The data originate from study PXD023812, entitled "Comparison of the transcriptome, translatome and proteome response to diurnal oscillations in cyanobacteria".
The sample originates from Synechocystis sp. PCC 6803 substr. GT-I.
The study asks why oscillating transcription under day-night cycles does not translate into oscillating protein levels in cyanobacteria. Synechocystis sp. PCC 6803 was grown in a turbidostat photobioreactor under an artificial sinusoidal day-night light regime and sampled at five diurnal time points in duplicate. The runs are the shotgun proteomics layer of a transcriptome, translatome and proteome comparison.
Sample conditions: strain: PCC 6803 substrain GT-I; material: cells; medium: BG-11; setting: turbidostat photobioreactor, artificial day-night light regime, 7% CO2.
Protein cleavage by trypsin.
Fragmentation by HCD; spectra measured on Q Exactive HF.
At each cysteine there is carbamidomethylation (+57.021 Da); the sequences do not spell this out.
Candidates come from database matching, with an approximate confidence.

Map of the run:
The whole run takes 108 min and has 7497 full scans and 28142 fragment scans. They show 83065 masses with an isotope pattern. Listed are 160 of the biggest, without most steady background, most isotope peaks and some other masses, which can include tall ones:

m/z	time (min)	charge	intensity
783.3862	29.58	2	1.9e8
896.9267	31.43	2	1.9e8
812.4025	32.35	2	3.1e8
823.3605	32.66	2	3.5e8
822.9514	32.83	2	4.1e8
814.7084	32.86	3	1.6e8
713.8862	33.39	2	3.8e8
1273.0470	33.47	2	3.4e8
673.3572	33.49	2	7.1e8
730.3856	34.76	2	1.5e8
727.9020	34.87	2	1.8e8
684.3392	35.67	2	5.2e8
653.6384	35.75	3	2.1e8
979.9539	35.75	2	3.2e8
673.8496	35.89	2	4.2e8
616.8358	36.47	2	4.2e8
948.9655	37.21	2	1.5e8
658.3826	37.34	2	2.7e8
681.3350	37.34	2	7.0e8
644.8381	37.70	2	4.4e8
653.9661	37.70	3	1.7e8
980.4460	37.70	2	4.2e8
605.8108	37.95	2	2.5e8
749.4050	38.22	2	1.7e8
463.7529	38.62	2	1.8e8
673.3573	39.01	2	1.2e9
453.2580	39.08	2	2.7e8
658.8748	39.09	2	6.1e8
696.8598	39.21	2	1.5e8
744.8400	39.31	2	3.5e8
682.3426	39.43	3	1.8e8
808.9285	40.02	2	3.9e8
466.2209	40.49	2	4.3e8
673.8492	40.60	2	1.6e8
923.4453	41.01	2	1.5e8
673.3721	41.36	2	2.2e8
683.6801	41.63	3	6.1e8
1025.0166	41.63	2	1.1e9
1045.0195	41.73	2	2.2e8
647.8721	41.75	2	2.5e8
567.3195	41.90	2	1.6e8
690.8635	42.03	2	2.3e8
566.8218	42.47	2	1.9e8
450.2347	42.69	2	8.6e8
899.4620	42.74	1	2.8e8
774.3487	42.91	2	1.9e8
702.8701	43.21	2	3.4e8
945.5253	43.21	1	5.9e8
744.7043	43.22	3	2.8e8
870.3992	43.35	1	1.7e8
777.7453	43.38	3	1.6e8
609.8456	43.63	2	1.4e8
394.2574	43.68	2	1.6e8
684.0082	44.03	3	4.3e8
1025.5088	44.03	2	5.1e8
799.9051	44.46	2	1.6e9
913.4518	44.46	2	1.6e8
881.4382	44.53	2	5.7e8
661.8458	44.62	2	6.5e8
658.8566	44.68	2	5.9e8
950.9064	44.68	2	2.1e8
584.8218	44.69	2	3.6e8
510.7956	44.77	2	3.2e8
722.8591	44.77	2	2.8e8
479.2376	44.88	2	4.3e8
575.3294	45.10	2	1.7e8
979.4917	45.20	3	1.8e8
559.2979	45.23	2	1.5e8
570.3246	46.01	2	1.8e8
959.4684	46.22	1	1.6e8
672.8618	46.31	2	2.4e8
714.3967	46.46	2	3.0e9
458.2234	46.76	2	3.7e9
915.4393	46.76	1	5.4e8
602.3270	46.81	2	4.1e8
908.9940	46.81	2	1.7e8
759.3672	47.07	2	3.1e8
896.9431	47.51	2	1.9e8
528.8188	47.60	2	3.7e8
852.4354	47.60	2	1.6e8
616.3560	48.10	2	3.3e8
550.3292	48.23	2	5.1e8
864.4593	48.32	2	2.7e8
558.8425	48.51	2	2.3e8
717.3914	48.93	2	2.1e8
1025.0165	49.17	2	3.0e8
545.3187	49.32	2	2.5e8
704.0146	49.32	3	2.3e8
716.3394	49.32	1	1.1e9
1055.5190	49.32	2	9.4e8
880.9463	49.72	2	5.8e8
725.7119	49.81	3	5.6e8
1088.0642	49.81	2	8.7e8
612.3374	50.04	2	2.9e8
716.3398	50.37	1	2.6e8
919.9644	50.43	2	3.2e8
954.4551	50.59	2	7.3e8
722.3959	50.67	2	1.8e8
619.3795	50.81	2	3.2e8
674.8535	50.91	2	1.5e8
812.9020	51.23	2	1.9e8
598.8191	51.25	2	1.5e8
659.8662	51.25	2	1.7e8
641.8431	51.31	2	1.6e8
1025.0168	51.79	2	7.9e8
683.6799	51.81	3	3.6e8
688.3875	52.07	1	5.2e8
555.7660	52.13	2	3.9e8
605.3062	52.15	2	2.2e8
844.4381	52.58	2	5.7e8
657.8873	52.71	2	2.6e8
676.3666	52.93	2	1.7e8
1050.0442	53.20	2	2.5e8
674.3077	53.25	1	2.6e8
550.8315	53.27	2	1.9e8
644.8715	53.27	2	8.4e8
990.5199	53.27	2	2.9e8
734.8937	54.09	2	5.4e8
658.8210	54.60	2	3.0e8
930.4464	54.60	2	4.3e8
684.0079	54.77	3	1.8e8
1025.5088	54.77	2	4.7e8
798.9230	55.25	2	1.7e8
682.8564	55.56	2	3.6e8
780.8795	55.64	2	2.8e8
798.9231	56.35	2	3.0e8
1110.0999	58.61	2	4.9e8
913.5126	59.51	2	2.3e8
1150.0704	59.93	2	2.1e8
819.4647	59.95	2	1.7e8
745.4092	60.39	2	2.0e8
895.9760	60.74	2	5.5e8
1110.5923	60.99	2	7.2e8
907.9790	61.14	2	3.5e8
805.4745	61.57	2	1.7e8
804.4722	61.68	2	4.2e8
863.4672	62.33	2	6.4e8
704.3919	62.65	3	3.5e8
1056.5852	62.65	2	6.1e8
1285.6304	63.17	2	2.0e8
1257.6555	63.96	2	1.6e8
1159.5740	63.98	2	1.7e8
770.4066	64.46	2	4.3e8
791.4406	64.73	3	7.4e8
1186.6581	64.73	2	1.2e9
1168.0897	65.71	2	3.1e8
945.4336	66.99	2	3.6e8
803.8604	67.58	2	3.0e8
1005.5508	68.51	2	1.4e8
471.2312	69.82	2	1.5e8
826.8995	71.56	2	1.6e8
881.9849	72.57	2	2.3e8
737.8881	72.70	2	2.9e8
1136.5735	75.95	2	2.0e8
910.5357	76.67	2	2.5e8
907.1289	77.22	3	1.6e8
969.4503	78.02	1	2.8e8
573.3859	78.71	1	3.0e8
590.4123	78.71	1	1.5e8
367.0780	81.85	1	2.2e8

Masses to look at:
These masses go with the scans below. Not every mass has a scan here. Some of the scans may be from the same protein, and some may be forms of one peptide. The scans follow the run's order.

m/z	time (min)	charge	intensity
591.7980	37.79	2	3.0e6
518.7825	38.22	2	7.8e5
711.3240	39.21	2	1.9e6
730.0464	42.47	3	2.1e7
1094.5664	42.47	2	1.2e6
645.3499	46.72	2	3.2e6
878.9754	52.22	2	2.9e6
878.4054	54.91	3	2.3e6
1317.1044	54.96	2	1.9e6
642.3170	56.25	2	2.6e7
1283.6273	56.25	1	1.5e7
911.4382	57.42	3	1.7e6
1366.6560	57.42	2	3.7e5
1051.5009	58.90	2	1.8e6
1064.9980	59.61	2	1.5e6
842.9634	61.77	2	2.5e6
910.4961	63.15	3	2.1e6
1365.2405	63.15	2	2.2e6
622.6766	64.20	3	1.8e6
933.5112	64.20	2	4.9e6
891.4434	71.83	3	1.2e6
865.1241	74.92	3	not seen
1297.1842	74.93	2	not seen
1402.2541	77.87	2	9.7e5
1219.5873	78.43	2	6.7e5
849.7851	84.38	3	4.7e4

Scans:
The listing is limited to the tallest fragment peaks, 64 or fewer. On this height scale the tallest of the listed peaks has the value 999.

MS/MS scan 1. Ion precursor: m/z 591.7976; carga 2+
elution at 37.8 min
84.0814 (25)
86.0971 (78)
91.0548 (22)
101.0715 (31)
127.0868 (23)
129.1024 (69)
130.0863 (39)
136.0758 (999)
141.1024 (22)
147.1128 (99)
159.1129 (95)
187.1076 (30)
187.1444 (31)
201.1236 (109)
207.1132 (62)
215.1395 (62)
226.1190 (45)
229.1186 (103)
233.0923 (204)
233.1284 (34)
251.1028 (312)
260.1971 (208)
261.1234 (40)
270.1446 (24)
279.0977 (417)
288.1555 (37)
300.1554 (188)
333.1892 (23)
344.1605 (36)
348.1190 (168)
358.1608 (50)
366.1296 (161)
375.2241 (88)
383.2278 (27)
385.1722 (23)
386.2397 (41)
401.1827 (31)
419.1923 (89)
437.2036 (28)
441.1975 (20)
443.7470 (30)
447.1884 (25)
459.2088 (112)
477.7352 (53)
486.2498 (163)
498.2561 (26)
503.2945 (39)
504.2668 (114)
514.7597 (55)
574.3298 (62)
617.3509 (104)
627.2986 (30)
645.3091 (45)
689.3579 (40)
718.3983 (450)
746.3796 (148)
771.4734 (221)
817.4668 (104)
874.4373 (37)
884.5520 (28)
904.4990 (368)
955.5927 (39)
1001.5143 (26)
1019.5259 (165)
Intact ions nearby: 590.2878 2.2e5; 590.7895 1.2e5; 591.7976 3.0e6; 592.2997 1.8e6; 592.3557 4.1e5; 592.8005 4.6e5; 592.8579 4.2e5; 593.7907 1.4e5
Explained peaks: 147.1128: y1, 260.1971: y2, 375.2241: y3, 504.2668: y4, 617.3509: y5, 718.3983: y6, 817.4668: y7, 904.4990: y8, 1019.5259: y9, 279.0977: b2, 366.1296: b3, 129.1024: y1-H2O, 130.0863: y1-NH3, 443.7470: y8-H2O++, 1001.5143: y9-H2O, 348.1190: b3-H2O, 447.1884: b4-H2O, 251.1028: a2, 159.1129: int(SV-CO), 187.1076: int(SV), 187.1444: int(TI-CO), 201.1236: int(VT), 215.1395: int(TI), 229.1186: int(DI), 270.1446: int(SVT-H2O), 288.1555: int(SVT), 358.1608: int(IED), 459.2088: int(TIED), 84.0814: imm(K-NH3), 86.0971: imm(L/I), 136.0758: imm(Y)
Match: YDSVTIEDIK (confidence 99%)
From: Transketolase (tktA, P73282)

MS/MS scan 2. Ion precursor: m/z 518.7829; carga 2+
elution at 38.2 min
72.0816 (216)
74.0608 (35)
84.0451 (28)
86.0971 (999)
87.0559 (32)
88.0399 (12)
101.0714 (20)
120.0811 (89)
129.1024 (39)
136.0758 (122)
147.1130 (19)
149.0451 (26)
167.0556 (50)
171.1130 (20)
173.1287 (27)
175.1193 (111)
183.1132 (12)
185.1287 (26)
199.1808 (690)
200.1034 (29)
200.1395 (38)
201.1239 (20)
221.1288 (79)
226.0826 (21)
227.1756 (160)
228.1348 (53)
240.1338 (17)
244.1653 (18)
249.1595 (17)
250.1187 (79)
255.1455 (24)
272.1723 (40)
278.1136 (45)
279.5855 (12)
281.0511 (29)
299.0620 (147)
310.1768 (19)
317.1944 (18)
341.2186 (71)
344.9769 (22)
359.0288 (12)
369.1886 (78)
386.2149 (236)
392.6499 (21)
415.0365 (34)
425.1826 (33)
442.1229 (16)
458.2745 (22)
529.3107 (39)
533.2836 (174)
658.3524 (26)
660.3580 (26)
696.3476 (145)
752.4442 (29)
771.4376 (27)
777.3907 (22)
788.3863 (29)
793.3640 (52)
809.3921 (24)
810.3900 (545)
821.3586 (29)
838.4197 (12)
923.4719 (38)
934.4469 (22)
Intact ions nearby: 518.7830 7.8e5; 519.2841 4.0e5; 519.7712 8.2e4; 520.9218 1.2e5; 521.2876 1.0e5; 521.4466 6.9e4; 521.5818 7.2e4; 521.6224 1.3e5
Explained peaks: 175.1193: y1, 386.2149: y3, 533.2836: y4, 696.3476: y5, 810.3900: y6, 923.4719: y7, 227.1756: b2, 341.2186: b3, 369.1886: y3-NH3, 793.3640: y6-NH3, 199.1808: a2, 200.1395: int(IN-CO), 228.1348: int(IN), 250.1187: int(NY-CO), 278.1136: int(NY), 425.1826: int(NYF), 86.0971: imm(L/I), 87.0559: imm(N), 120.0811: imm(F), 136.0758: imm(Y)
Match: LINYFPNR (confidence 98%)
From: Sll1466 protein (sll1466, P73434)

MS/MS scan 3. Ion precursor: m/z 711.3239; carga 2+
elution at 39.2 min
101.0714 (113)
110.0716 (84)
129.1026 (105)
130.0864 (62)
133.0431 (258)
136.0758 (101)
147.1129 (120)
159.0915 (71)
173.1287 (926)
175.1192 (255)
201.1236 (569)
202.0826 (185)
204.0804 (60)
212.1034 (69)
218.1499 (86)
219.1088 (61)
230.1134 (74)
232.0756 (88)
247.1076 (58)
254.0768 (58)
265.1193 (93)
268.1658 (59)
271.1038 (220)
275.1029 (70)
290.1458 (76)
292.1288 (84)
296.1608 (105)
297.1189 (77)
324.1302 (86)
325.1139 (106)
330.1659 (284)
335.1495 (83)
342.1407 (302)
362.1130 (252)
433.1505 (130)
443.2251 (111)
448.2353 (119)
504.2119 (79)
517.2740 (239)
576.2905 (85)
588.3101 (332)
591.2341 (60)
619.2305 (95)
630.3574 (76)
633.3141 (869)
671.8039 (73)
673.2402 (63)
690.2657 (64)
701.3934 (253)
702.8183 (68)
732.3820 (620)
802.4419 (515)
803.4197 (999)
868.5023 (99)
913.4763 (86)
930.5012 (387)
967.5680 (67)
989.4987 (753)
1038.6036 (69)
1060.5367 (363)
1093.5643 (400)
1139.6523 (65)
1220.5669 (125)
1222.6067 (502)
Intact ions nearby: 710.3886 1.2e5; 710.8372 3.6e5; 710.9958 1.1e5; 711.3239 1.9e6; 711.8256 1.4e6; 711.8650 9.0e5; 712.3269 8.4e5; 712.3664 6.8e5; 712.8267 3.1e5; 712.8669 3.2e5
Explained peaks: 175.1192: y1, 335.1495: y2, 448.2353: y3, 576.2905: y4, 633.3141: y5, 732.3820: y6, 803.4197: y7, 989.4987: y8, 1060.5367: y9, 1220.5669: y10, 202.0826: b2, 362.1130: b3, 433.1505: b4, 619.2305: b5, 690.2657: b6, 673.2402: b6-NH3, 591.2341: a5, 702.8183: parent-NH3++, 101.0714: imm(Q), 133.0431: imm(C(cam)), 159.0915: imm(W)
Match: SNCAWAVGQLCR (confidence 99%)
From: Slr1098 protein (slr1098, P72742)
Looks chimeric with: TVEYQTLANIDR, charge 2, m/z 711.86; its peaks: 201.1236: b2, 290.1458: y2, 330.1659: b3, 517.2740: y4, 588.3101: y5, 701.3934: y6, 802.4419: y7, 930.5012: y8, 1093.5643: y9, 1222.6067: y10

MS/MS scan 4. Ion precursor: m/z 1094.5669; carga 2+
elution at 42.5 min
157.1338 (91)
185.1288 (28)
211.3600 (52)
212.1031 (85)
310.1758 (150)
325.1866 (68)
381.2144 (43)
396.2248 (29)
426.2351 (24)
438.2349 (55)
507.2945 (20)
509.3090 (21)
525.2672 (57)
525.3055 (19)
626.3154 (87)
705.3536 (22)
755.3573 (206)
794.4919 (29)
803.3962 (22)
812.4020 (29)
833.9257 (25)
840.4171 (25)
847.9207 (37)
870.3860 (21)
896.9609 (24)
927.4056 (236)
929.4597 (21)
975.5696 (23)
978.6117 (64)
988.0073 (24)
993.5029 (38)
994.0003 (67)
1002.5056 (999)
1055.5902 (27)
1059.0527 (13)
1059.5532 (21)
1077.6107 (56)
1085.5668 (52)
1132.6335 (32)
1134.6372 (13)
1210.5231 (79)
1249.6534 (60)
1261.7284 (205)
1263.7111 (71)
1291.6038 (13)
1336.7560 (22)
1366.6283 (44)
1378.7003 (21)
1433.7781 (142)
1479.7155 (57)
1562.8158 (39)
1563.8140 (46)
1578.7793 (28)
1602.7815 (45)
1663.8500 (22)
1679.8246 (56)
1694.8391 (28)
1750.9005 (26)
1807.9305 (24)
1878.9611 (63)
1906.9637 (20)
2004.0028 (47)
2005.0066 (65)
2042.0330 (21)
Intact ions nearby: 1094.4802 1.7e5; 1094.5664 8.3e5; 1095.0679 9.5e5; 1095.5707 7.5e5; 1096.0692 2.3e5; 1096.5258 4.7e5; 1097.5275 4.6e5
Explained peaks: 310.1758: y2, 381.2144: y3, 438.2349: y4, 525.2672: y5, 626.3154: y6, 755.3573: y7, 870.3860: y8, 927.4056: y9, 1210.5231: y12, 1366.6283: y13, 1479.7155: y14, 1578.7793: y15, 1679.8246: y16, 840.4171: y16++, 896.9609: y17++, 1906.9637: y18, 2004.0028: y19, 1002.5056: y19++, 1059.0527: y20++, 185.1288: b2, 396.2248: b4, 509.3090: b5, 978.6117: b9, 1261.7284: b12, 1433.7781: b14, 1562.8158: b15, 1750.9005: b17, 1807.9305: b18, 1878.9611: b19, 2042.0330: b20, 993.5029: y19-H2O++, 994.0003: y19-NH3++, 157.1338: a2, 1085.5668: parent-H2O++, 212.1031: int(PN), 325.1866: int(IPN), 426.2351: int(PNLT), 525.3055: int(PNLTV), 1059.5532: y20++ M+1, 1563.8140: b15 M+1, 2005.0066: y19 M+1
Match: AIPNLTVIRPADGN(+0.98)ETSGAYK (confidence 99%)
From: Transketolase (tktA, P73282)

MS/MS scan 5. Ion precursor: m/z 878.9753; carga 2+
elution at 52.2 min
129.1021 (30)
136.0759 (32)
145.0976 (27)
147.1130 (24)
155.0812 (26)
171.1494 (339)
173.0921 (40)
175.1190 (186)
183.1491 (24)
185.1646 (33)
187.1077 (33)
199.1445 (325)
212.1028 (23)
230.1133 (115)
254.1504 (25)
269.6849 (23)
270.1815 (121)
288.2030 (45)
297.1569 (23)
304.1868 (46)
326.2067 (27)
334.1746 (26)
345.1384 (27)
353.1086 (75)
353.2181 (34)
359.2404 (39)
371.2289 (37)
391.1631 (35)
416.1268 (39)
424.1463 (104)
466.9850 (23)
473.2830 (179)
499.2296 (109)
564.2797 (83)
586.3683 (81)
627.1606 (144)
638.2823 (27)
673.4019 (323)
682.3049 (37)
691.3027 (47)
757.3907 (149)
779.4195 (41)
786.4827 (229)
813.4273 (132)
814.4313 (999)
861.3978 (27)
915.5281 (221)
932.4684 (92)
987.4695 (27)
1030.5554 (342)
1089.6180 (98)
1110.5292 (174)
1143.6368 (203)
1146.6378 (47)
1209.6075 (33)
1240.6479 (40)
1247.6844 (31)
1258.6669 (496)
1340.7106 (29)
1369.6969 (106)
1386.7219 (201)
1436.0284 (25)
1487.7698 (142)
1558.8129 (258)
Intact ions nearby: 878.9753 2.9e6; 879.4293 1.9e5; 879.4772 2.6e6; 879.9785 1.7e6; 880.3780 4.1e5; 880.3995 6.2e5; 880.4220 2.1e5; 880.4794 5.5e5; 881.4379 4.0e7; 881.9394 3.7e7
Explained peaks: 175.1190: y1, 288.2030: y2, 359.2404: y3, 473.2830: y4, 586.3683: y5, 673.4019: y6, 786.4827: y7, 915.5281: y8, 1030.5554: y9, 1143.6368: y10, 1258.6669: y11, 1386.7219: y12, 1487.7698: y13, 1558.8129: y14, 199.1445: b2, 270.1815: b3, 371.2289: b4, 1240.6479: y11-H2O, 1369.6969: y12-NH3, 353.2181: b4-H2O, 171.1494: a2, 145.0976: int(AT-CO), 155.0812: int(AT-H2O), 173.0921: int(AT), 212.1028: int(TQ-H2O), 230.1133: int(TQ), 345.1384: int(TQS(+27.99))
Match: VVATQS(+27.99)LDELSINAIR (confidence 90%)
From: Transketolase (tktA, P73282)

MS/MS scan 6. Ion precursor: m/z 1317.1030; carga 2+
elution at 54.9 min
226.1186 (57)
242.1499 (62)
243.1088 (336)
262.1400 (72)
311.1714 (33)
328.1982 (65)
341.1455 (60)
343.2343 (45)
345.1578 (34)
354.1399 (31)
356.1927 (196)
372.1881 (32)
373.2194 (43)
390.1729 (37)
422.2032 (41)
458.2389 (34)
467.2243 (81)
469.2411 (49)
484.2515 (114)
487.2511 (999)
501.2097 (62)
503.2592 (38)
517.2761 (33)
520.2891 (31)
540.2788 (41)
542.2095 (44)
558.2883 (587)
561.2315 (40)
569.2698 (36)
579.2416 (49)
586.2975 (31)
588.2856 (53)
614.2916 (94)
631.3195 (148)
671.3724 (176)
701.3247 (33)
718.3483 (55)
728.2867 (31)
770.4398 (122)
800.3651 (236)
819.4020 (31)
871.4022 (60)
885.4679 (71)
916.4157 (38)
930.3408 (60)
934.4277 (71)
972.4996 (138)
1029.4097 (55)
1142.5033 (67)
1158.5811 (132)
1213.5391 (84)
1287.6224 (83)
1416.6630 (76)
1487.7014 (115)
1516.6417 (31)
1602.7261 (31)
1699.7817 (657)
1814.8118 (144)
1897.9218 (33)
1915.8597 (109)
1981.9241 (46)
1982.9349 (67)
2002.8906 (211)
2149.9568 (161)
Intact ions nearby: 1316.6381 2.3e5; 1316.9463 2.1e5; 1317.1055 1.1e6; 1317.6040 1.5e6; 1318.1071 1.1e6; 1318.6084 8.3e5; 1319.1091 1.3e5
Explained peaks: 262.1400: y2, 487.2511: y4, 558.2883: y5, 671.3724: y6, 770.4398: y7, 885.4679: y8, 972.4996: y9, 1158.5811: y10, 1287.6224: y11, 1416.6630: y12, 1487.7014: y13, 1602.7261: y14, 1699.7817: y15, 1814.8118: y16, 1915.8597: y17, 2002.8906: y18, 2149.9568: y19, 243.1088: b3, 356.1927: b4, 484.2515: b5, 631.3195: b6, 718.3483: b7, 819.4020: b8, 934.4277: b9, 372.1881: y3-H2O, 469.2411: y4-H2O, 540.2788: y5-H2O, 467.2243: b5-NH3, 614.2916: b6-NH3, 701.3247: b7-NH3, 916.4157: b9-H2O, 328.1982: a4, 226.1186: int(PQ), 242.1499: int(QL), 341.1455: int(PQD), 517.2761: int(QLQF), 542.2095: int(PDAEE), 728.2867: int(PDAEEW)
Match: GGQLQFSTDPDAEEWSDVIAPQDK (confidence 99%)
From: Photosystem II assembly lipoprotein Ycf48 (ycf48, P73069)

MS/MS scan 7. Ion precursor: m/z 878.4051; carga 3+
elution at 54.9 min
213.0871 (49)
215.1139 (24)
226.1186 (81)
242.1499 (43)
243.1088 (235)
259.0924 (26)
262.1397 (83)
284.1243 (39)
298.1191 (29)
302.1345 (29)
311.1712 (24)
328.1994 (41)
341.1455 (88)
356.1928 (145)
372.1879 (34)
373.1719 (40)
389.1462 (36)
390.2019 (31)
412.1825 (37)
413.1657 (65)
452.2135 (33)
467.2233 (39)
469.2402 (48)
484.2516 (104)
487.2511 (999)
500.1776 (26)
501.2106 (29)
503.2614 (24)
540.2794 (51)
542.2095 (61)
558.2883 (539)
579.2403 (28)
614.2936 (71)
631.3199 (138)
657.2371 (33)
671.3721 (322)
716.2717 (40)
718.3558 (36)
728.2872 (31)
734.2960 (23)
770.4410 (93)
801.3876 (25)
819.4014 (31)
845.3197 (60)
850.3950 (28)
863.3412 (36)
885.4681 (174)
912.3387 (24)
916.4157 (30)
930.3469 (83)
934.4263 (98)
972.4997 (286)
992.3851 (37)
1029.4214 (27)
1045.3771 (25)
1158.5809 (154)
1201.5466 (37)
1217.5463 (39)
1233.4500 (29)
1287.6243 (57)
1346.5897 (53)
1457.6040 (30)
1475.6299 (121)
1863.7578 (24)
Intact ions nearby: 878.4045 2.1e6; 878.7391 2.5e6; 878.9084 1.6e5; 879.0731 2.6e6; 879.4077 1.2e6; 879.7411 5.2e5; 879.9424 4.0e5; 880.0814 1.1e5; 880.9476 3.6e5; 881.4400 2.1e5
Same neutral mass as scan 6, at another charge and at about the same time. The peaks in common include scan 6's y4, y5, y6, y7, y8, y9, y10 and y11.
Explained peaks: 262.1397: y2, 390.2019: y3, 487.2511: y4, 558.2883: y5, 671.3721: y6, 770.4410: y7, 885.4681: y8, 972.4997: y9, 1158.5809: y10, 1287.6243: y11, 850.3950: y15++, 243.1088: b3, 356.1928: b4, 484.2516: b5, 631.3199: b6, 718.3558: b7, 819.4014: b8, 934.4263: b9, 1217.5463: b12, 1346.5897: b13, 1475.6299: b14, 1863.7578: b17, 372.1879: y3-H2O, 373.1719: y3-NH3, 469.2402: y4-H2O, 540.2794: y5-H2O, 467.2233: b5-NH3, 614.2936: b6-NH3, 801.3876: b8-H2O, 916.4157: b9-H2O, 215.1139: a3, 328.1994: a4, 213.0871: int(DP), 226.1186: int(PQ), 242.1499: int(QL), 259.0924: int(EE), 284.1243: int(PDA), 302.1345: int(SDV), 341.1455: int(PQD), 389.1462: int(WSD), 412.1825: int(APQD), 413.1657: int(PDAE), 542.2095: int(PDAEE), 728.2872: int(PDAEEW)
Match: GGQLQFSTDPDAEEWSDVIAPQDK (confidence 99%)
From: Photosystem II assembly lipoprotein Ycf48 (ycf48, P73069)

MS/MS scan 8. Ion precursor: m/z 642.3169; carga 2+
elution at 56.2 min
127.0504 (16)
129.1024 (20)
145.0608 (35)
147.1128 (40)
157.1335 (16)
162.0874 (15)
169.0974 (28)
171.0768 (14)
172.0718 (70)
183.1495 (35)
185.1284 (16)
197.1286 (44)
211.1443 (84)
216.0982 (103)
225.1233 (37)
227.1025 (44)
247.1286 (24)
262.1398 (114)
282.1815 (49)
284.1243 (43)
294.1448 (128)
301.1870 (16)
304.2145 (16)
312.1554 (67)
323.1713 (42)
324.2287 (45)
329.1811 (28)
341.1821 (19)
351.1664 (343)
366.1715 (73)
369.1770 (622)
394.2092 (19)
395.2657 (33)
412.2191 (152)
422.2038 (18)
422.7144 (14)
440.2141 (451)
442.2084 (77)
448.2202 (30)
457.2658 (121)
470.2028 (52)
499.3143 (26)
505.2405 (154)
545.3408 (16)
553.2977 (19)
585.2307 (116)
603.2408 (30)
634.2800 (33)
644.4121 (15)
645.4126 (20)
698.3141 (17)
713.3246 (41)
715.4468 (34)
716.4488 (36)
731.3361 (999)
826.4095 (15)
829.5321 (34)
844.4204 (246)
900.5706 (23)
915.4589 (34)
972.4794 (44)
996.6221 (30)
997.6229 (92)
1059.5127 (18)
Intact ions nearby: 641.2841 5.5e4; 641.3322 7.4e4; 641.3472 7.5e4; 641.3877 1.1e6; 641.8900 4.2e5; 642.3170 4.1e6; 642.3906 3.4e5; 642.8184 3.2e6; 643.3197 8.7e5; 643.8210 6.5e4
Explained peaks: 147.1128: y1, 262.1398: y2, 448.2202: y3, 505.2405: y4, 634.2800: y5, 731.3361: y6, 366.1715: y6++, 844.4204: y7, 422.7144: y7++, 915.4589: y8, 972.4794: y9, 1059.5127: y10, 225.1233: b2, 312.1554: b3, 369.1770: b4, 440.2141: b5, 553.2977: b6, 129.1024: y1-H2O, 713.3246: y6-H2O, 826.4095: y7-H2O, 294.1448: b3-H2O, 351.1664: b4-H2O, 422.2038: b5-H2O, 197.1286: a2, 341.1821: a4, 412.2191: a5, 127.0504: int(SG-H2O), 145.0608: int(SG), 157.1335: int(AL-CO), 183.1495: int(LP-CO), 185.1284: int(AL), 211.1443: int(LP), 216.0982: int(SGA), 227.1025: int(PE), 282.1815: int(ALP), 284.1243: int(PEG), 329.1811: int(LSGA), 470.2028: int(PEGW), 585.2307: int(PEGWD)
Match: (-17.03)-QLSGALPEGWDK (confidence 99%)
From: Transketolase (tktA, P73282)

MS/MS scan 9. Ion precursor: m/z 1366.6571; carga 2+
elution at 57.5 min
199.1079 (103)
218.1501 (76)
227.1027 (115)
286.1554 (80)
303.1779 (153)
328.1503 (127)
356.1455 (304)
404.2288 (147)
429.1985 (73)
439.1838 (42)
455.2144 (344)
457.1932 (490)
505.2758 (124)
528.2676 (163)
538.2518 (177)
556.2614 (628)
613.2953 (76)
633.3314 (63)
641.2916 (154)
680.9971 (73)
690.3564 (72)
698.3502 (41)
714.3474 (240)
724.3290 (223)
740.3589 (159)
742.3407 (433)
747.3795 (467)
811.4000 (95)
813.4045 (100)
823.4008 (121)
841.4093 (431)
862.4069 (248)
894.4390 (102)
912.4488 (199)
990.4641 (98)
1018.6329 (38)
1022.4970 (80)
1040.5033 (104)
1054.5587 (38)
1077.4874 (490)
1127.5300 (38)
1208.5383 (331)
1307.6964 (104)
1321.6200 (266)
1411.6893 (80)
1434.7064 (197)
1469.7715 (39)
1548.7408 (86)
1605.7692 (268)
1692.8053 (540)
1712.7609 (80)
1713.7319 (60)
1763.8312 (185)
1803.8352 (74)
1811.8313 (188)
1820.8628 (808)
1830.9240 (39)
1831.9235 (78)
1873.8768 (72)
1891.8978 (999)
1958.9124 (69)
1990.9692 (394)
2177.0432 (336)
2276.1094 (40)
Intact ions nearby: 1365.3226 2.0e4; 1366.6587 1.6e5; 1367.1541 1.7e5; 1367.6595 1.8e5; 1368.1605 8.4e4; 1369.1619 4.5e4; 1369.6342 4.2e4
Explained peaks: 218.1501: y2, 404.2288: y3, 505.2758: y4, 633.3314: y5, 690.3564: y6, 747.3795: y7, 862.4069: y8, 990.4641: y9, 1077.4874: y10, 1208.5383: y11, 1321.6200: y12, 1434.7064: y13, 1548.7408: y14, 1605.7692: y15, 1692.8053: y16, 1763.8312: y17, 1820.8628: y18, 1891.8978: y19, 1990.9692: y20, 2177.0432: y21, 2276.1094: y22, 199.1079: b2, 328.1503: b3, 457.1932: b4, 556.2614: b5, 742.3407: b6, 841.4093: b7, 912.4488: b8, 1040.5033: b10, 1127.5300: b11, 1411.6893: b14, 1803.8352: y18-NH3, 1873.8768: y19-H2O, 439.1838: b4-H2O, 538.2518: b5-H2O, 724.3290: b6-H2O, 823.4008: b7-H2O, 894.4390: b8-H2O, 1022.4970: b10-H2O, 429.1985: a4, 528.2676: a5, 714.3474: a6, 227.1027: int(PE), 286.1554: int(VW), 356.1455: int(PEE), 455.2144: int(PEEV), 641.2916: int(PEEVW), 740.3589: int(PEEVWV)
Match: TPEEVWVAGASGNLLMSQDGGQTWAK (confidence 99%)
From: Photosystem II assembly lipoprotein Ycf48 (ycf48, P73069)

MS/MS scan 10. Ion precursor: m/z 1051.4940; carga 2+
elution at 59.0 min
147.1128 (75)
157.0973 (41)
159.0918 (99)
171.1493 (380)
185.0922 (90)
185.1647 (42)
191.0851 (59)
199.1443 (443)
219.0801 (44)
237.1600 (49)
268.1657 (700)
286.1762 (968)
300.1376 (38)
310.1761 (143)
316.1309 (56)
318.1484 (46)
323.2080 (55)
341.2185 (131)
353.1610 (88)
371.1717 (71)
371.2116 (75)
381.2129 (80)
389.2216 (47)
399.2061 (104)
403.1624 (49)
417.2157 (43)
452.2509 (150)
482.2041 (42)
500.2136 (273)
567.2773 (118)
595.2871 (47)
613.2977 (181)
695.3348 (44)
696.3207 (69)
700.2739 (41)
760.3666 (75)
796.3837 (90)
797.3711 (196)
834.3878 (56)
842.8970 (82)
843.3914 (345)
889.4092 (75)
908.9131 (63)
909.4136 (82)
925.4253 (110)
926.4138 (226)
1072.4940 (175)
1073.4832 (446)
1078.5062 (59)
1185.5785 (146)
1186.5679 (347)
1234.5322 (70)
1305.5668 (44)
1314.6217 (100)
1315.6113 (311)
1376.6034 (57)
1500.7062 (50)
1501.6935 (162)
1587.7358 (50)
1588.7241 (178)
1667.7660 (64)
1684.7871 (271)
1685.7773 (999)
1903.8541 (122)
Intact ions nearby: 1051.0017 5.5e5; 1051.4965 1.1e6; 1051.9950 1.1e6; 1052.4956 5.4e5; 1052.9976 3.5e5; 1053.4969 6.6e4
Explained peaks: 147.1128: y1, 310.1761: y2, 381.2129: y3, 452.2509: y4, 567.2773: y5, 696.3207: y6, 797.3711: y7, 926.4138: y8, 1073.4832: y9, 1186.5679: y10, 1315.6113: y11, 1501.6935: y12, 1588.7241: y13, 1685.7773: y14, 843.3914: y14++, 908.9131: y15++, 1903.8541: y16, 199.1443: b2, 286.1762: b3, 417.2157: b4, 1667.7660: y14-H2O, 834.3878: y14-H2O++, 268.1657: b3-H2O, 399.2061: b4-H2O, 171.1493: a2, 389.2216: a4, 157.0973: int(PS-CO), 185.0922: int(PS), 191.0851: int(SM-CO), 219.0801: int(SM), 300.1376: int(VSM-H2O), 316.1309: int(WE), 318.1484: int(VSM), 353.1610: int(PSW-H2O), 371.1717: int(PSW), 403.1624: int(SWE), 500.2136: int(PSWE), 613.2977: int(PSWEL), 760.3666: int(PSWELF), 159.0918: imm(W), 909.4136: y15++ M+1
Match: VVSMPSWELFETQ(+0.98)DAAYK (confidence 98%)
From: Transketolase (tktA, P73282)

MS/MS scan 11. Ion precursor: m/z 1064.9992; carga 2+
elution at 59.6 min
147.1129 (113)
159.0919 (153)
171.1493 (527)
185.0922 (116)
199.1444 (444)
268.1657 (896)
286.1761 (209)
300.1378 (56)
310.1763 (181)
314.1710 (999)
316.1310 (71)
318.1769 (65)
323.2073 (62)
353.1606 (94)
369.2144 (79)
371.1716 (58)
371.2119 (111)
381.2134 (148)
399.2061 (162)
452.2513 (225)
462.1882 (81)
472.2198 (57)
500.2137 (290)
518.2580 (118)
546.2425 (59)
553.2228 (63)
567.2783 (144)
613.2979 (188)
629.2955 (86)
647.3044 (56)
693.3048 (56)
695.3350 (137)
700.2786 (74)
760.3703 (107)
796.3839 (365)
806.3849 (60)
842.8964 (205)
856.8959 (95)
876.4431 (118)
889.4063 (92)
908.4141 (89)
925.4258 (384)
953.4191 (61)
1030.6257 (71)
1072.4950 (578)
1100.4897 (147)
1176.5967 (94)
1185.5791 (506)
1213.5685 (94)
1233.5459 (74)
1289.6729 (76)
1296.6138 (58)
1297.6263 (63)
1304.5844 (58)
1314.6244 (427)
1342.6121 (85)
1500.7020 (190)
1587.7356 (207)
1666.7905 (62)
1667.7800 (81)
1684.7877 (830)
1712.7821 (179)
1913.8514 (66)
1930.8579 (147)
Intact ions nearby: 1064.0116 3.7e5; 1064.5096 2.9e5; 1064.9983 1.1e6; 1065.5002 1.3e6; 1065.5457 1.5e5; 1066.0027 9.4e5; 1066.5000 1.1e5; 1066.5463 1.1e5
Against scan 10, this peptide measures about 27.01 Da heavier. Shared peaks include that scan's b2, y1, y2, y3, y4 and y5. Shifted by that mass: scan 10's y16 to 1930.8579.
Explained peaks: 147.1129: y1, 310.1763: y2, 381.2134: y3, 452.2513: y4, 567.2783: y5, 695.3350: y6, 796.3839: y7, 925.4258: y8, 1072.4950: y9, 1185.5791: y10, 1314.6244: y11, 1500.7020: y12, 1587.7356: y13, 1684.7877: y14, 842.8964: y14++, 908.4141: y15++, 1930.8579: y16, 199.1444: b2, 314.1710: b3, 629.2955: b6, 1296.6138: y11-H2O, 171.1493: a2, 286.1761: a3, 185.0922: int(PS), 316.1310: int(WE), 353.1606: int(PSW-H2O), 371.1716: int(PSW), 500.2137: int(PSWE), 613.2979: int(PSWEL), 760.3703: int(PSWELF), 159.0919: imm(W), 1297.6263: y11-H2O M+1
Match: VVS(+27.99)MPSWELFETQDAAYK (confidence 65%); VVSMPS(+27.99)WELFETQDAAYK (confidence 15%)
The site of the modification is ambiguous.
From: Transketolase (tktA, P73282), if the peptide is right

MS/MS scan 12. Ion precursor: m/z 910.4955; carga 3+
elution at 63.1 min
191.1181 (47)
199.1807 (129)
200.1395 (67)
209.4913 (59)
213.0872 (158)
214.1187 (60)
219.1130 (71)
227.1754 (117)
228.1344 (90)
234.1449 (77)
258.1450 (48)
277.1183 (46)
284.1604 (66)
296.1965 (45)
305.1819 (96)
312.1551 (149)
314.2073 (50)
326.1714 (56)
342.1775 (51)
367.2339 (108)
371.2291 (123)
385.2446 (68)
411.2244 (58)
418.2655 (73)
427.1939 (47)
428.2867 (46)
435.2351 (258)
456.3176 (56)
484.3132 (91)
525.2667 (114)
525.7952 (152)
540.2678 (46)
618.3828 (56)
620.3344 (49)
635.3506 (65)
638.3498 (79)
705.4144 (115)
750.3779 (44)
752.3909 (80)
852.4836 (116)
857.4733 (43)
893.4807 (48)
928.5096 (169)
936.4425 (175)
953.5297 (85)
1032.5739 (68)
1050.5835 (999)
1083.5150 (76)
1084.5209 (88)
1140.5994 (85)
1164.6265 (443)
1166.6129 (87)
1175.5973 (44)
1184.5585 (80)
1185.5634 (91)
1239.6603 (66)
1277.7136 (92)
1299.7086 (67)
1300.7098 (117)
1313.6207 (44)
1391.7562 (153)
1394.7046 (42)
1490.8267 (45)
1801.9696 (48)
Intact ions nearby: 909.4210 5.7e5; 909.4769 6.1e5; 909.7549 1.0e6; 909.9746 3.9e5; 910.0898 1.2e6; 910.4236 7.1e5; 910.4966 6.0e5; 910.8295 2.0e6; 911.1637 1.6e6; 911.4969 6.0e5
Explained peaks: 234.1449: y2, 305.1819: y3, 418.2655: y4, 618.3828: y6, 705.4144: y7, 852.4836: y8, 953.5297: y9, 1050.5835: y10, 525.7952: y10++, 1164.6265: y11, 1277.7136: y12, 1391.7562: y13, 1490.8267: y14, 1801.9696: y17, 227.1754: b2, 314.2073: b3, 385.2446: b4, 484.3132: b5, 857.4733: b9, 928.5096: b10, 1140.5994: b12, 1239.6603: b13, 1032.5739: y10-H2O, 296.1965: b3-H2O, 367.2339: b4-H2O, 199.1807: a2, 456.3176: a5, 200.1395: int(NL-CO), 213.0872: int(PD), 214.1187: int(VN), 228.1344: int(NL), 258.1450: int(SAV), 312.1551: int(PDV), 342.1775: int(NLN), 371.2291: int(LSAV), 411.2244: int(PDVV), 525.2667: int(PDVVN), 638.3498: int(PDVVNL)
Match: ILSAVSANTAPDVVNLNPTFSSLLASK (confidence 99%)
From: SrrA (srrA, P73325)

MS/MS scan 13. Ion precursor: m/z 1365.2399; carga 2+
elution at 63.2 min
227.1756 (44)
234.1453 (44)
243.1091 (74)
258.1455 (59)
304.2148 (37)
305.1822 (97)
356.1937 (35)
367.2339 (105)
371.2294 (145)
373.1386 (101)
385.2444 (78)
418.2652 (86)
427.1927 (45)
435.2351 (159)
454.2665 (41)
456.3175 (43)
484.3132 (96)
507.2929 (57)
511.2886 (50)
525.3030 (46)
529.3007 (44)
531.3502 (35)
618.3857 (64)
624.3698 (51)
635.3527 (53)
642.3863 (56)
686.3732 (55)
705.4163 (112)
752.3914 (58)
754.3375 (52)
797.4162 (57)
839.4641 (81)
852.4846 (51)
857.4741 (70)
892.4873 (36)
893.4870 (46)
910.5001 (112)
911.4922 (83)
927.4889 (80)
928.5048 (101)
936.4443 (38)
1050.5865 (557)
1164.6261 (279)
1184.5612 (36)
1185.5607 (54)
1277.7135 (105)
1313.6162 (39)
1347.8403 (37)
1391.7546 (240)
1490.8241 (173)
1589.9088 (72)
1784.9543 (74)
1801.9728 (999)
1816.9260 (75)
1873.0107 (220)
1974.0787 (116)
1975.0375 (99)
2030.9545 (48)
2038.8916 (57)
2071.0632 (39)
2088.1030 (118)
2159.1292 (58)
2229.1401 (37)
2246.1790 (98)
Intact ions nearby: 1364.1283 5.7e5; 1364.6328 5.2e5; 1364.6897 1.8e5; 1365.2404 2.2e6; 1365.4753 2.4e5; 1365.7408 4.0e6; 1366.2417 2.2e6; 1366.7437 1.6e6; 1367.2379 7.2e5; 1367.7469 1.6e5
The same neutral mass as scan 12, at another charge and at about the same time. The peaks in common include that scan's y7, y8, y10, y11, y12, y13, y14 and y17.
Explained peaks: 234.1453: y2, 305.1822: y3, 418.2652: y4, 531.3502: y5, 618.3857: y6, 705.4163: y7, 852.4846: y8, 1050.5865: y10, 1164.6261: y11, 1277.7135: y12, 1391.7546: y13, 1490.8241: y14, 1801.9728: y17, 1873.0107: y18, 2088.1030: y20, 2159.1292: y21, 2246.1790: y22, 227.1756: b2, 385.2444: b4, 484.3132: b5, 642.3863: b7, 857.4741: b9, 928.5048: b10, 1784.9543: y17-NH3, 892.4873: y17-H2O++, 2071.0632: y20-NH3, 2229.1401: y22-NH3, 367.2339: b4-H2O, 624.3698: b7-H2O, 839.4641: b9-H2O, 910.5001: b10-H2O, 911.4922: b10-NH3, 456.3175: a5, 258.1455: int(SAV), 371.2294: int(LSAV)
Match: ILSAVSANTAPDVVNLNPTFSSLLASK (confidence 99%)
From: SrrA (srrA, P73325)

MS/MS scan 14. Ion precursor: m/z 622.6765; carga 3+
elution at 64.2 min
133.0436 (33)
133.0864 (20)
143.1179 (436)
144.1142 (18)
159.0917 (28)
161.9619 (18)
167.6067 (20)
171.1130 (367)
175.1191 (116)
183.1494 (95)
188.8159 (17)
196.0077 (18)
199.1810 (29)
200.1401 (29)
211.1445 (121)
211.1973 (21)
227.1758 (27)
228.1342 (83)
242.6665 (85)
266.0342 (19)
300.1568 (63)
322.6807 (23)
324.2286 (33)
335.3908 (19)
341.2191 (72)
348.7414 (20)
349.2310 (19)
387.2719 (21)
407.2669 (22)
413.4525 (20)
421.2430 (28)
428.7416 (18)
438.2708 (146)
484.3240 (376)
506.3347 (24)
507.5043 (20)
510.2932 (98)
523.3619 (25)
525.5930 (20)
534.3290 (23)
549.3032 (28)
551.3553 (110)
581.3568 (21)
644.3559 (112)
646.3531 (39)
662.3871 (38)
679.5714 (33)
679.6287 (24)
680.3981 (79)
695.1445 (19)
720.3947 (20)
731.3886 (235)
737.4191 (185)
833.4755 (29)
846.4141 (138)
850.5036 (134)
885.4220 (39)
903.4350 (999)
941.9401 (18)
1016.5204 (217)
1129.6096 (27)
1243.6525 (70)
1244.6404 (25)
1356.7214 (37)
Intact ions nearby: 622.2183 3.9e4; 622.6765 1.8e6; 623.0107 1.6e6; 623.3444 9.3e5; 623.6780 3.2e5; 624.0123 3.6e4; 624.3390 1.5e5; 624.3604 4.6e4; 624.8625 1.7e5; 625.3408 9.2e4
Explained peaks: 175.1191: y1, 387.2719: y3, 484.3240: y4, 242.6665: y4++, 644.3559: y5, 322.6807: y5++, 731.3886: y6, 846.4141: y7, 903.4350: y8, 1016.5204: y9, 1129.6096: y10, 1243.6525: y11, 1356.7214: y12, 171.1130: b2, 300.1568: b3, 510.2932: b5, 737.4191: b7, 850.5036: b8, 885.4220: y8-H2O, 720.3947: b7-NH3, 833.4755: b8-NH3, 143.1179: a2, 183.1494: int(PL-CO), 199.1810: int(LI-CO), 200.1401: int(IN-CO), 211.1445: int(PL), 227.1758: int(LI), 228.1342: int(IN), 324.2286: int(PLI), 341.2191: int(LIN), 438.2708: int(PLIN), 551.3553: int(PLINL), 133.0436: imm(C(cam))
Match: AVEPLINLLGDSCPLVR (confidence 99%)
From: Slr1098 protein (slr1098, P72742)

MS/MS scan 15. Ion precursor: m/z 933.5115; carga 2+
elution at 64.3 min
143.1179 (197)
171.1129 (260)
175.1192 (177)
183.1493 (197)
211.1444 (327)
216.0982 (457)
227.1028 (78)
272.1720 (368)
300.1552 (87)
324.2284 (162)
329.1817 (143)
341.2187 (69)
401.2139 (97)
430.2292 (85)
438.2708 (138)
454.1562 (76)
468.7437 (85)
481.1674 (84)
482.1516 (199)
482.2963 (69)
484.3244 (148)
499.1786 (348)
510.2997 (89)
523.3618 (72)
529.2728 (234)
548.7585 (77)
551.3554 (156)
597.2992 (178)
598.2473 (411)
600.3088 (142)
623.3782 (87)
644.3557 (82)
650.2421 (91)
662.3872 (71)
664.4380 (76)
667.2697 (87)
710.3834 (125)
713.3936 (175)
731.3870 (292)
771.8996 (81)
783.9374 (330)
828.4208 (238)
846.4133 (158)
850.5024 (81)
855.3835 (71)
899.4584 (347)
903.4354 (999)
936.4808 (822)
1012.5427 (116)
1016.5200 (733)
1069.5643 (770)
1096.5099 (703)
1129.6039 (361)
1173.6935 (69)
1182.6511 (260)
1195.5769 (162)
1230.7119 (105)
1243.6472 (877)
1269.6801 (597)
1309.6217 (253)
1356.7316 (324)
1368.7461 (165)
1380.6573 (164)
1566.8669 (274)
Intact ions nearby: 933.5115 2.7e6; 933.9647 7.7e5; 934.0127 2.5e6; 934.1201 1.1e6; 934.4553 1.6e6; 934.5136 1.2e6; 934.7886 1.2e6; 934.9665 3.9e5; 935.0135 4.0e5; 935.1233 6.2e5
The same neutral mass as scan 14, at another charge and at about the same time. The peaks in common include that scan's y5, y6, y7, y8, y9, y10, y11 and y12.
Explained peaks: 175.1192: y1, 484.3244: y4, 644.3557: y5, 731.3870: y6, 846.4133: y7, 903.4354: y8, 1016.5200: y9, 1129.6039: y10, 1243.6472: y11, 1356.7316: y12, 1566.8669: y14, 783.9374: y14++, 171.1129: b2, 300.1552: b3, 623.3782: b6, 850.5024: b8, 143.1179: a2, 324.2284: int(PLI), 341.2187: int(LIN), 438.2708: int(PLIN), 551.3554: int(PLINL), 664.4380: int(PLINLL)
Match: AVEPLINLLGDSCPLVR (confidence 99%)
From: Slr1098 protein (slr1098, P72742)
Looks chimeric with: SQLTYDDIVNTGLANVCPEISSFTR, charge 3, m/z 934.12; its peaks: 216.0982: b2, 329.1817: b3, 430.2292: b4, 597.2992: y5, 710.3834: y6, 936.4808: y8, 1096.5099: y9, 1195.5769: y10, 1309.6217: y11, 1380.6573: y12

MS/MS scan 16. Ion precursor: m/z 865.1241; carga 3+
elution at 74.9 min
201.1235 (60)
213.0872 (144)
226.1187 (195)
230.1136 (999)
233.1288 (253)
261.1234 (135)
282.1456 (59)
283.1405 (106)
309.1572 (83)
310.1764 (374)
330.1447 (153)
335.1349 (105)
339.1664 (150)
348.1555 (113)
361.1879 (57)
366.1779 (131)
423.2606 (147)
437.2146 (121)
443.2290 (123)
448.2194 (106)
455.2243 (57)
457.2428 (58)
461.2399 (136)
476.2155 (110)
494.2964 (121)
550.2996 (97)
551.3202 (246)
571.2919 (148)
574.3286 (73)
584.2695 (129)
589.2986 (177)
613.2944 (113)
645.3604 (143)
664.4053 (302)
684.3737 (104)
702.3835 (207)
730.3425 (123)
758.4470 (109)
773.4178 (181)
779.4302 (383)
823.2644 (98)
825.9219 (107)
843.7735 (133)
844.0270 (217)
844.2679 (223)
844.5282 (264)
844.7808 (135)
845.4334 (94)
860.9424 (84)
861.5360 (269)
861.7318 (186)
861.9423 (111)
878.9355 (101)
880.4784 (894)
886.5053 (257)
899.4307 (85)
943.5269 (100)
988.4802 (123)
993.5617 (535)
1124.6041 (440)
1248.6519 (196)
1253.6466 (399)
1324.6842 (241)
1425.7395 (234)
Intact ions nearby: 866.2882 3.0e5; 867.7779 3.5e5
Explained peaks: 310.1764: y2, 423.2606: y3, 494.2964: y4, 551.3202: y5, 664.4053: y6, 779.4302: y7, 880.4784: y8, 993.5617: y9, 1124.6041: y10, 1253.6466: y11, 1324.6842: y12, 1425.7395: y13, 825.9219: y15++, 226.1187: b3, 476.2155: b5, 589.2986: b6, 702.3835: b7, 773.4178: b8, 886.5053: b9, 943.5269: b10, 845.4334: y16-H2O++, 571.2919: b6-H2O, 684.3737: b7-H2O, 448.2194: a5, 201.1235: int(SI), 230.1136: int(QT), 233.1288: int(PY-CO), 261.1234: int(PY), 283.1405: int(GPQ), 330.1447: int(PYS-H2O), 348.1555: int(PYS), 461.2399: int(PYSI), 574.3286: int(PYSII), 645.3604: int(PYSIIA)
Match: GAPYSIIALGPQTAEMITDLGAIYK (confidence 99%)
From: Photosystem II assembly lipoprotein Ycf48 (ycf48, P73069)

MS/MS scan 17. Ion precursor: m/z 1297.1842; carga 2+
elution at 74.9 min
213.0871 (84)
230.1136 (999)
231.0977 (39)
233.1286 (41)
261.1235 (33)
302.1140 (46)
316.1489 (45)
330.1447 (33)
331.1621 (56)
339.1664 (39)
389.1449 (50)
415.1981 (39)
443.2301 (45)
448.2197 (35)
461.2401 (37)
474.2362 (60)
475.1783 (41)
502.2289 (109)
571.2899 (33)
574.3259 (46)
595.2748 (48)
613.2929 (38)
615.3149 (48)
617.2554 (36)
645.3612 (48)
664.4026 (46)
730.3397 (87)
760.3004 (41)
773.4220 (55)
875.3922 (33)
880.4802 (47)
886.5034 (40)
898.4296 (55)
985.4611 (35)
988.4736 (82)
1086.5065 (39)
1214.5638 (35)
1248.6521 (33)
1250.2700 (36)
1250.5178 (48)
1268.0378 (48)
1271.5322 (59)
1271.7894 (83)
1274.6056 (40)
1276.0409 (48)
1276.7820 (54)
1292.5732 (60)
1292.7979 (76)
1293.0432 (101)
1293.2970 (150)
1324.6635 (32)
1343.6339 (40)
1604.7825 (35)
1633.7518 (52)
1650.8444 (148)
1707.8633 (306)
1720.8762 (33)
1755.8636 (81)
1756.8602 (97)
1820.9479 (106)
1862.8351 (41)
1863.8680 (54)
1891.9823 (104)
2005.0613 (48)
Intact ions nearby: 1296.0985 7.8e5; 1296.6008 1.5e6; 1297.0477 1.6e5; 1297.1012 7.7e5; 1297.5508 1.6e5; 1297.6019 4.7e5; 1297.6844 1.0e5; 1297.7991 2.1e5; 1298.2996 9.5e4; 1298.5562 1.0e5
The same neutral mass as scan 16, at another charge and at about the same time. The peaks in common include scan 16's b8, b9, y6 and y8.
Explained peaks: 664.4026: y6, 880.4802: y8, 1650.8444: y15, 1707.8633: y16, 1820.9479: y17, 1891.9823: y18, 2005.0613: y19, 773.4220: b8, 886.5034: b9, 571.2899: b6-H2O, 461.2401: int(PYSI), 574.3259: int(PYSII), 645.3612: int(PYSIIA)
Match: GAPYSIIALGPQTAEMITDLGAIYK (confidence 90%)
From: Photosystem II assembly lipoprotein Ycf48 (ycf48, P73069)

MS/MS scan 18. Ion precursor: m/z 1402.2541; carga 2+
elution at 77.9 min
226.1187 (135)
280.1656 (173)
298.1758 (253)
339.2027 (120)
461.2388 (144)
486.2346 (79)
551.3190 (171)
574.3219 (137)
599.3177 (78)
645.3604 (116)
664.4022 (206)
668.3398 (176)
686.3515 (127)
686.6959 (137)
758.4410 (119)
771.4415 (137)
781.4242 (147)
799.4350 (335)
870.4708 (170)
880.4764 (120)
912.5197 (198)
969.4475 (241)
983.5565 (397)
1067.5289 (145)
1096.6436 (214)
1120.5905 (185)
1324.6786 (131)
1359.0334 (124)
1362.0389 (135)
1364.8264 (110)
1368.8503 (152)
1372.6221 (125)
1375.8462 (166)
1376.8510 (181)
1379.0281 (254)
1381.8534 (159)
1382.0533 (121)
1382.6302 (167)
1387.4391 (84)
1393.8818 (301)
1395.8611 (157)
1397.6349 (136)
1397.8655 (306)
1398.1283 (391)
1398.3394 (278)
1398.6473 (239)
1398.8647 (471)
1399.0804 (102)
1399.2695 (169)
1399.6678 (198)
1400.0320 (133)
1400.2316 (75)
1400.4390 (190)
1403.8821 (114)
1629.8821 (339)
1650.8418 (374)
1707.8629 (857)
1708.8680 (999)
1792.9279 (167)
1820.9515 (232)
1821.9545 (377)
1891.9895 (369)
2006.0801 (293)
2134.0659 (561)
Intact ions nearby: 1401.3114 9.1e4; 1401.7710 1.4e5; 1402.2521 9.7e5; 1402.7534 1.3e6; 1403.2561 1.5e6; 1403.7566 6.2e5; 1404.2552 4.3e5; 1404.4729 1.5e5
Relative to scan 17, the neutral mass is about 210.14 Da heavier. Shared peaks include that scan's y6, y8, y15, y16, y17 and y18. Moved by the same mass: that scan's b8 to 983.5565 (b10 here), b9 to 1096.6436 (b11 here).
Explained peaks: 551.3190: y5, 664.4022: y6, 880.4764: y8, 1324.6786: y12, 1650.8418: y15, 1707.8629: y16, 1820.9515: y17, 1891.9895: y18, 339.2027: b4, 599.3177: b6, 686.3515: b7, 799.4350: b8, 912.5197: b9, 983.5565: b10, 1096.6436: b11, 668.3398: b7-H2O, 781.4242: b8-H2O, 1792.9279: b18-H2O, 771.4415: a8, 226.1187: int(PGA), 461.2388: int(PYSI), 486.2346: int(PGAPY), 574.3219: int(PYSII), 645.3604: int(PYSIIA), 1708.8680: y16 M+1, 1821.9545: y17 M+1
Match: LPGAPYSIIALGPQTAEMITDLGAIYK (confidence 90%)
From: Photosystem II assembly lipoprotein Ycf48 (ycf48, P73069)

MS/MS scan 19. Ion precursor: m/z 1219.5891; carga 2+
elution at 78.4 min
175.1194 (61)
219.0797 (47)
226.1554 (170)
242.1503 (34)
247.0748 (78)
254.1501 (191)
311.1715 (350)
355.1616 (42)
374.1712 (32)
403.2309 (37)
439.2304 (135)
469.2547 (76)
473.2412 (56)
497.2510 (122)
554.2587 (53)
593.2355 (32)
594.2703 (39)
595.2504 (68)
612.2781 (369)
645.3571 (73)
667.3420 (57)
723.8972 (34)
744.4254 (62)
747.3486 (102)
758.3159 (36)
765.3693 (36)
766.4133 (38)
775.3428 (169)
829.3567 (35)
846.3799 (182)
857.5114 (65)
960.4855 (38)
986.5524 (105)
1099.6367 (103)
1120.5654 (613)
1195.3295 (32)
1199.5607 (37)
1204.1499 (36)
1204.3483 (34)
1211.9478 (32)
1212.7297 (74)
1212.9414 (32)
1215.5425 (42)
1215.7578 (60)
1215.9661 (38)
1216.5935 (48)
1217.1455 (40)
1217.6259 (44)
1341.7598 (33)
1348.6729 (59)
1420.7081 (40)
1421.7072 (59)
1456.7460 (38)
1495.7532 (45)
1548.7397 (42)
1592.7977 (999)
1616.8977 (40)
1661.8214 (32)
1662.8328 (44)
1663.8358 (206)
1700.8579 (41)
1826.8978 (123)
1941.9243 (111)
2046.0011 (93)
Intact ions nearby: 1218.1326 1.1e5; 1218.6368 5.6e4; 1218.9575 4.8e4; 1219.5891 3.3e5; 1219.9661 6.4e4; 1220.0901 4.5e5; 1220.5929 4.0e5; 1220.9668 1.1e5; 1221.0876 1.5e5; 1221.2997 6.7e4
Explained peaks: 175.1194: y1, 439.2304: y3, 554.2587: y4, 667.3420: y5, 766.4133: y6, 1120.5654: y9, 1348.6729: y11, 1495.7532: y12, 1592.7977: y13, 1663.8358: y14, 1826.8978: y15, 1941.9243: y16, 254.1501: b2, 311.1715: b3, 497.2510: b4, 612.2781: b5, 775.3428: b6, 846.3799: b7, 594.2703: b5-H2O, 595.2504: b5-NH3, 758.3159: b6-NH3, 829.3567: b7-NH3, 226.1554: a2, 469.2547: a4, 747.3486: a6, 355.1616: int(PQE), 374.1712: int(PFE), 473.2412: int(PFEV)
Match: (+26.02)-NLGWDYAPFEVPQEVLDYTR (confidence 90%)
From: Transketolase (tktA, P73282)

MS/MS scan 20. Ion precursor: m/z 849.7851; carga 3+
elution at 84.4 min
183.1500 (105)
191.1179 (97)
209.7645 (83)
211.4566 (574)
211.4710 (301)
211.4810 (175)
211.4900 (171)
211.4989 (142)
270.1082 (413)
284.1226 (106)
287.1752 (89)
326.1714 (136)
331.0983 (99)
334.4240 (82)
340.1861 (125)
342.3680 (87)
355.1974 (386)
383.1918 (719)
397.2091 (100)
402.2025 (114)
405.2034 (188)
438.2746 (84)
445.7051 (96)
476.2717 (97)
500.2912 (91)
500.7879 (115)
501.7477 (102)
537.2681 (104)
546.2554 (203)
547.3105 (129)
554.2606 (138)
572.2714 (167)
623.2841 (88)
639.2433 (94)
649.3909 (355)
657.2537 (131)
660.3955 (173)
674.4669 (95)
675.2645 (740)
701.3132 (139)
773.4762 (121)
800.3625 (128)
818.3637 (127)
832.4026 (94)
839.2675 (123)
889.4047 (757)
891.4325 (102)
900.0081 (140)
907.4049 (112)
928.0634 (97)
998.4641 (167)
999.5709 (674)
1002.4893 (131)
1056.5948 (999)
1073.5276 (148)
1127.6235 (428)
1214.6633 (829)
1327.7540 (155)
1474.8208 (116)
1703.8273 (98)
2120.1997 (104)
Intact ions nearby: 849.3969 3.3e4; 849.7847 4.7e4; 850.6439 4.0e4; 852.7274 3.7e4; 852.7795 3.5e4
Explained peaks: 476.2717: y4, 547.3105: y5, 660.3955: y6, 773.4762: y7, 999.5709: y9, 500.2912: y9++, 1056.5948: y10, 1127.6235: y11, 1214.6633: y12, 1327.7540: y13, 1474.8208: y14, 270.1082: b3, 383.1918: b4, 546.2554: b5, 818.3637: b8, 889.4047: b9, 1002.4893: b10, 1073.5276: b11, 800.3625: b8-H2O, 355.1974: a4, 284.1226: int(GPE), 340.1861: int(PEL), 397.2091: int(GPEL)
Match: (+26.02)-AGDLYQSGAIAFLSAGPELLASLEK (confidence 80%)
From: SrrA (srrA, P73325), if the peptide is right

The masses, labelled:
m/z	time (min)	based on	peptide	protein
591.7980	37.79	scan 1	YDSVTIEDIK	tktA
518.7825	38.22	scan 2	LINYFPNR	Sll1466 protein (P73434)
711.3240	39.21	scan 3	SNCAWAVGQLCR	Slr1098 protein (P72742)
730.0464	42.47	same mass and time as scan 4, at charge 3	AIPNLTVIRPADGN(+0.98)ETSGAYK	tktA
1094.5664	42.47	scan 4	AIPNLTVIRPADGN(+0.98)ETSGAYK	tktA
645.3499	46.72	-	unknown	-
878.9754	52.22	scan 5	VVATQS(+27.99)LDELSINAIR	tktA
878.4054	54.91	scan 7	GGQLQFSTDPDAEEWSDVIAPQDK	ycf48
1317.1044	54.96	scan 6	GGQLQFSTDPDAEEWSDVIAPQDK	ycf48
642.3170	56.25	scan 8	(-17.03)-QLSGALPEGWDK	tktA
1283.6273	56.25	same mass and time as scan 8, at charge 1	(-17.03)-QLSGALPEGWDK	tktA
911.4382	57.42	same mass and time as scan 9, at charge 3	TPEEVWVAGASGNLLMSQDGGQTWAK	ycf48
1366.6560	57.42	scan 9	TPEEVWVAGASGNLLMSQDGGQTWAK	ycf48
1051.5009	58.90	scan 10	VVSMPSWELFETQ(+0.98)DAAYK	tktA
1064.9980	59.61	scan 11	VVS(+27.99)MPSWELFETQDAAYK (uncertain)	tktA, if the peptide is right
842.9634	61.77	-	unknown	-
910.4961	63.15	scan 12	ILSAVSANTAPDVVNLNPTFSSLLASK	srrA
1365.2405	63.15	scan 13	ILSAVSANTAPDVVNLNPTFSSLLASK	srrA
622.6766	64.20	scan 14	AVEPLINLLGDSCPLVR	Slr1098 protein (P72742)
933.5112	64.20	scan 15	AVEPLINLLGDSCPLVR	Slr1098 protein (P72742)
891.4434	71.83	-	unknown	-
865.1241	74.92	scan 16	GAPYSIIALGPQTAEMITDLGAIYK	ycf48
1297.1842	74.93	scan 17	GAPYSIIALGPQTAEMITDLGAIYK	ycf48
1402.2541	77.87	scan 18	LPGAPYSIIALGPQTAEMITDLGAIYK	ycf48
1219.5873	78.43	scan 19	(+26.02)-NLGWDYAPFEVPQEVLDYTR	tktA
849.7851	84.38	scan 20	(+26.02)-AGDLYQSGAIAFLSAGPELLASLEK (uncertain)	srrA, if the peptide is right

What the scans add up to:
- Scans 1, 4, 5, 8, 10 and 19: 6 peptides of Transketolase (tktA, P73282). These scans cover residues 2-17, 85-94, 283-302, 336-347, 490-510 and 586-603 of its 670 residues. Scan 11 may belong here too.
- Scans 3, 14 and 15: 2 peptides of Slr1098 protein (slr1098, P72742). These scans cover residues 67-83 and 185-196 of its 252 residues.
- Scans 6, 7, 9, 16, 17 and 18: 4 peptides of Photosystem II assembly lipoprotein Ycf48 (ycf48, P73069). These scans cover residues 134-160, 238-261 and 273-298 of its 342 residues.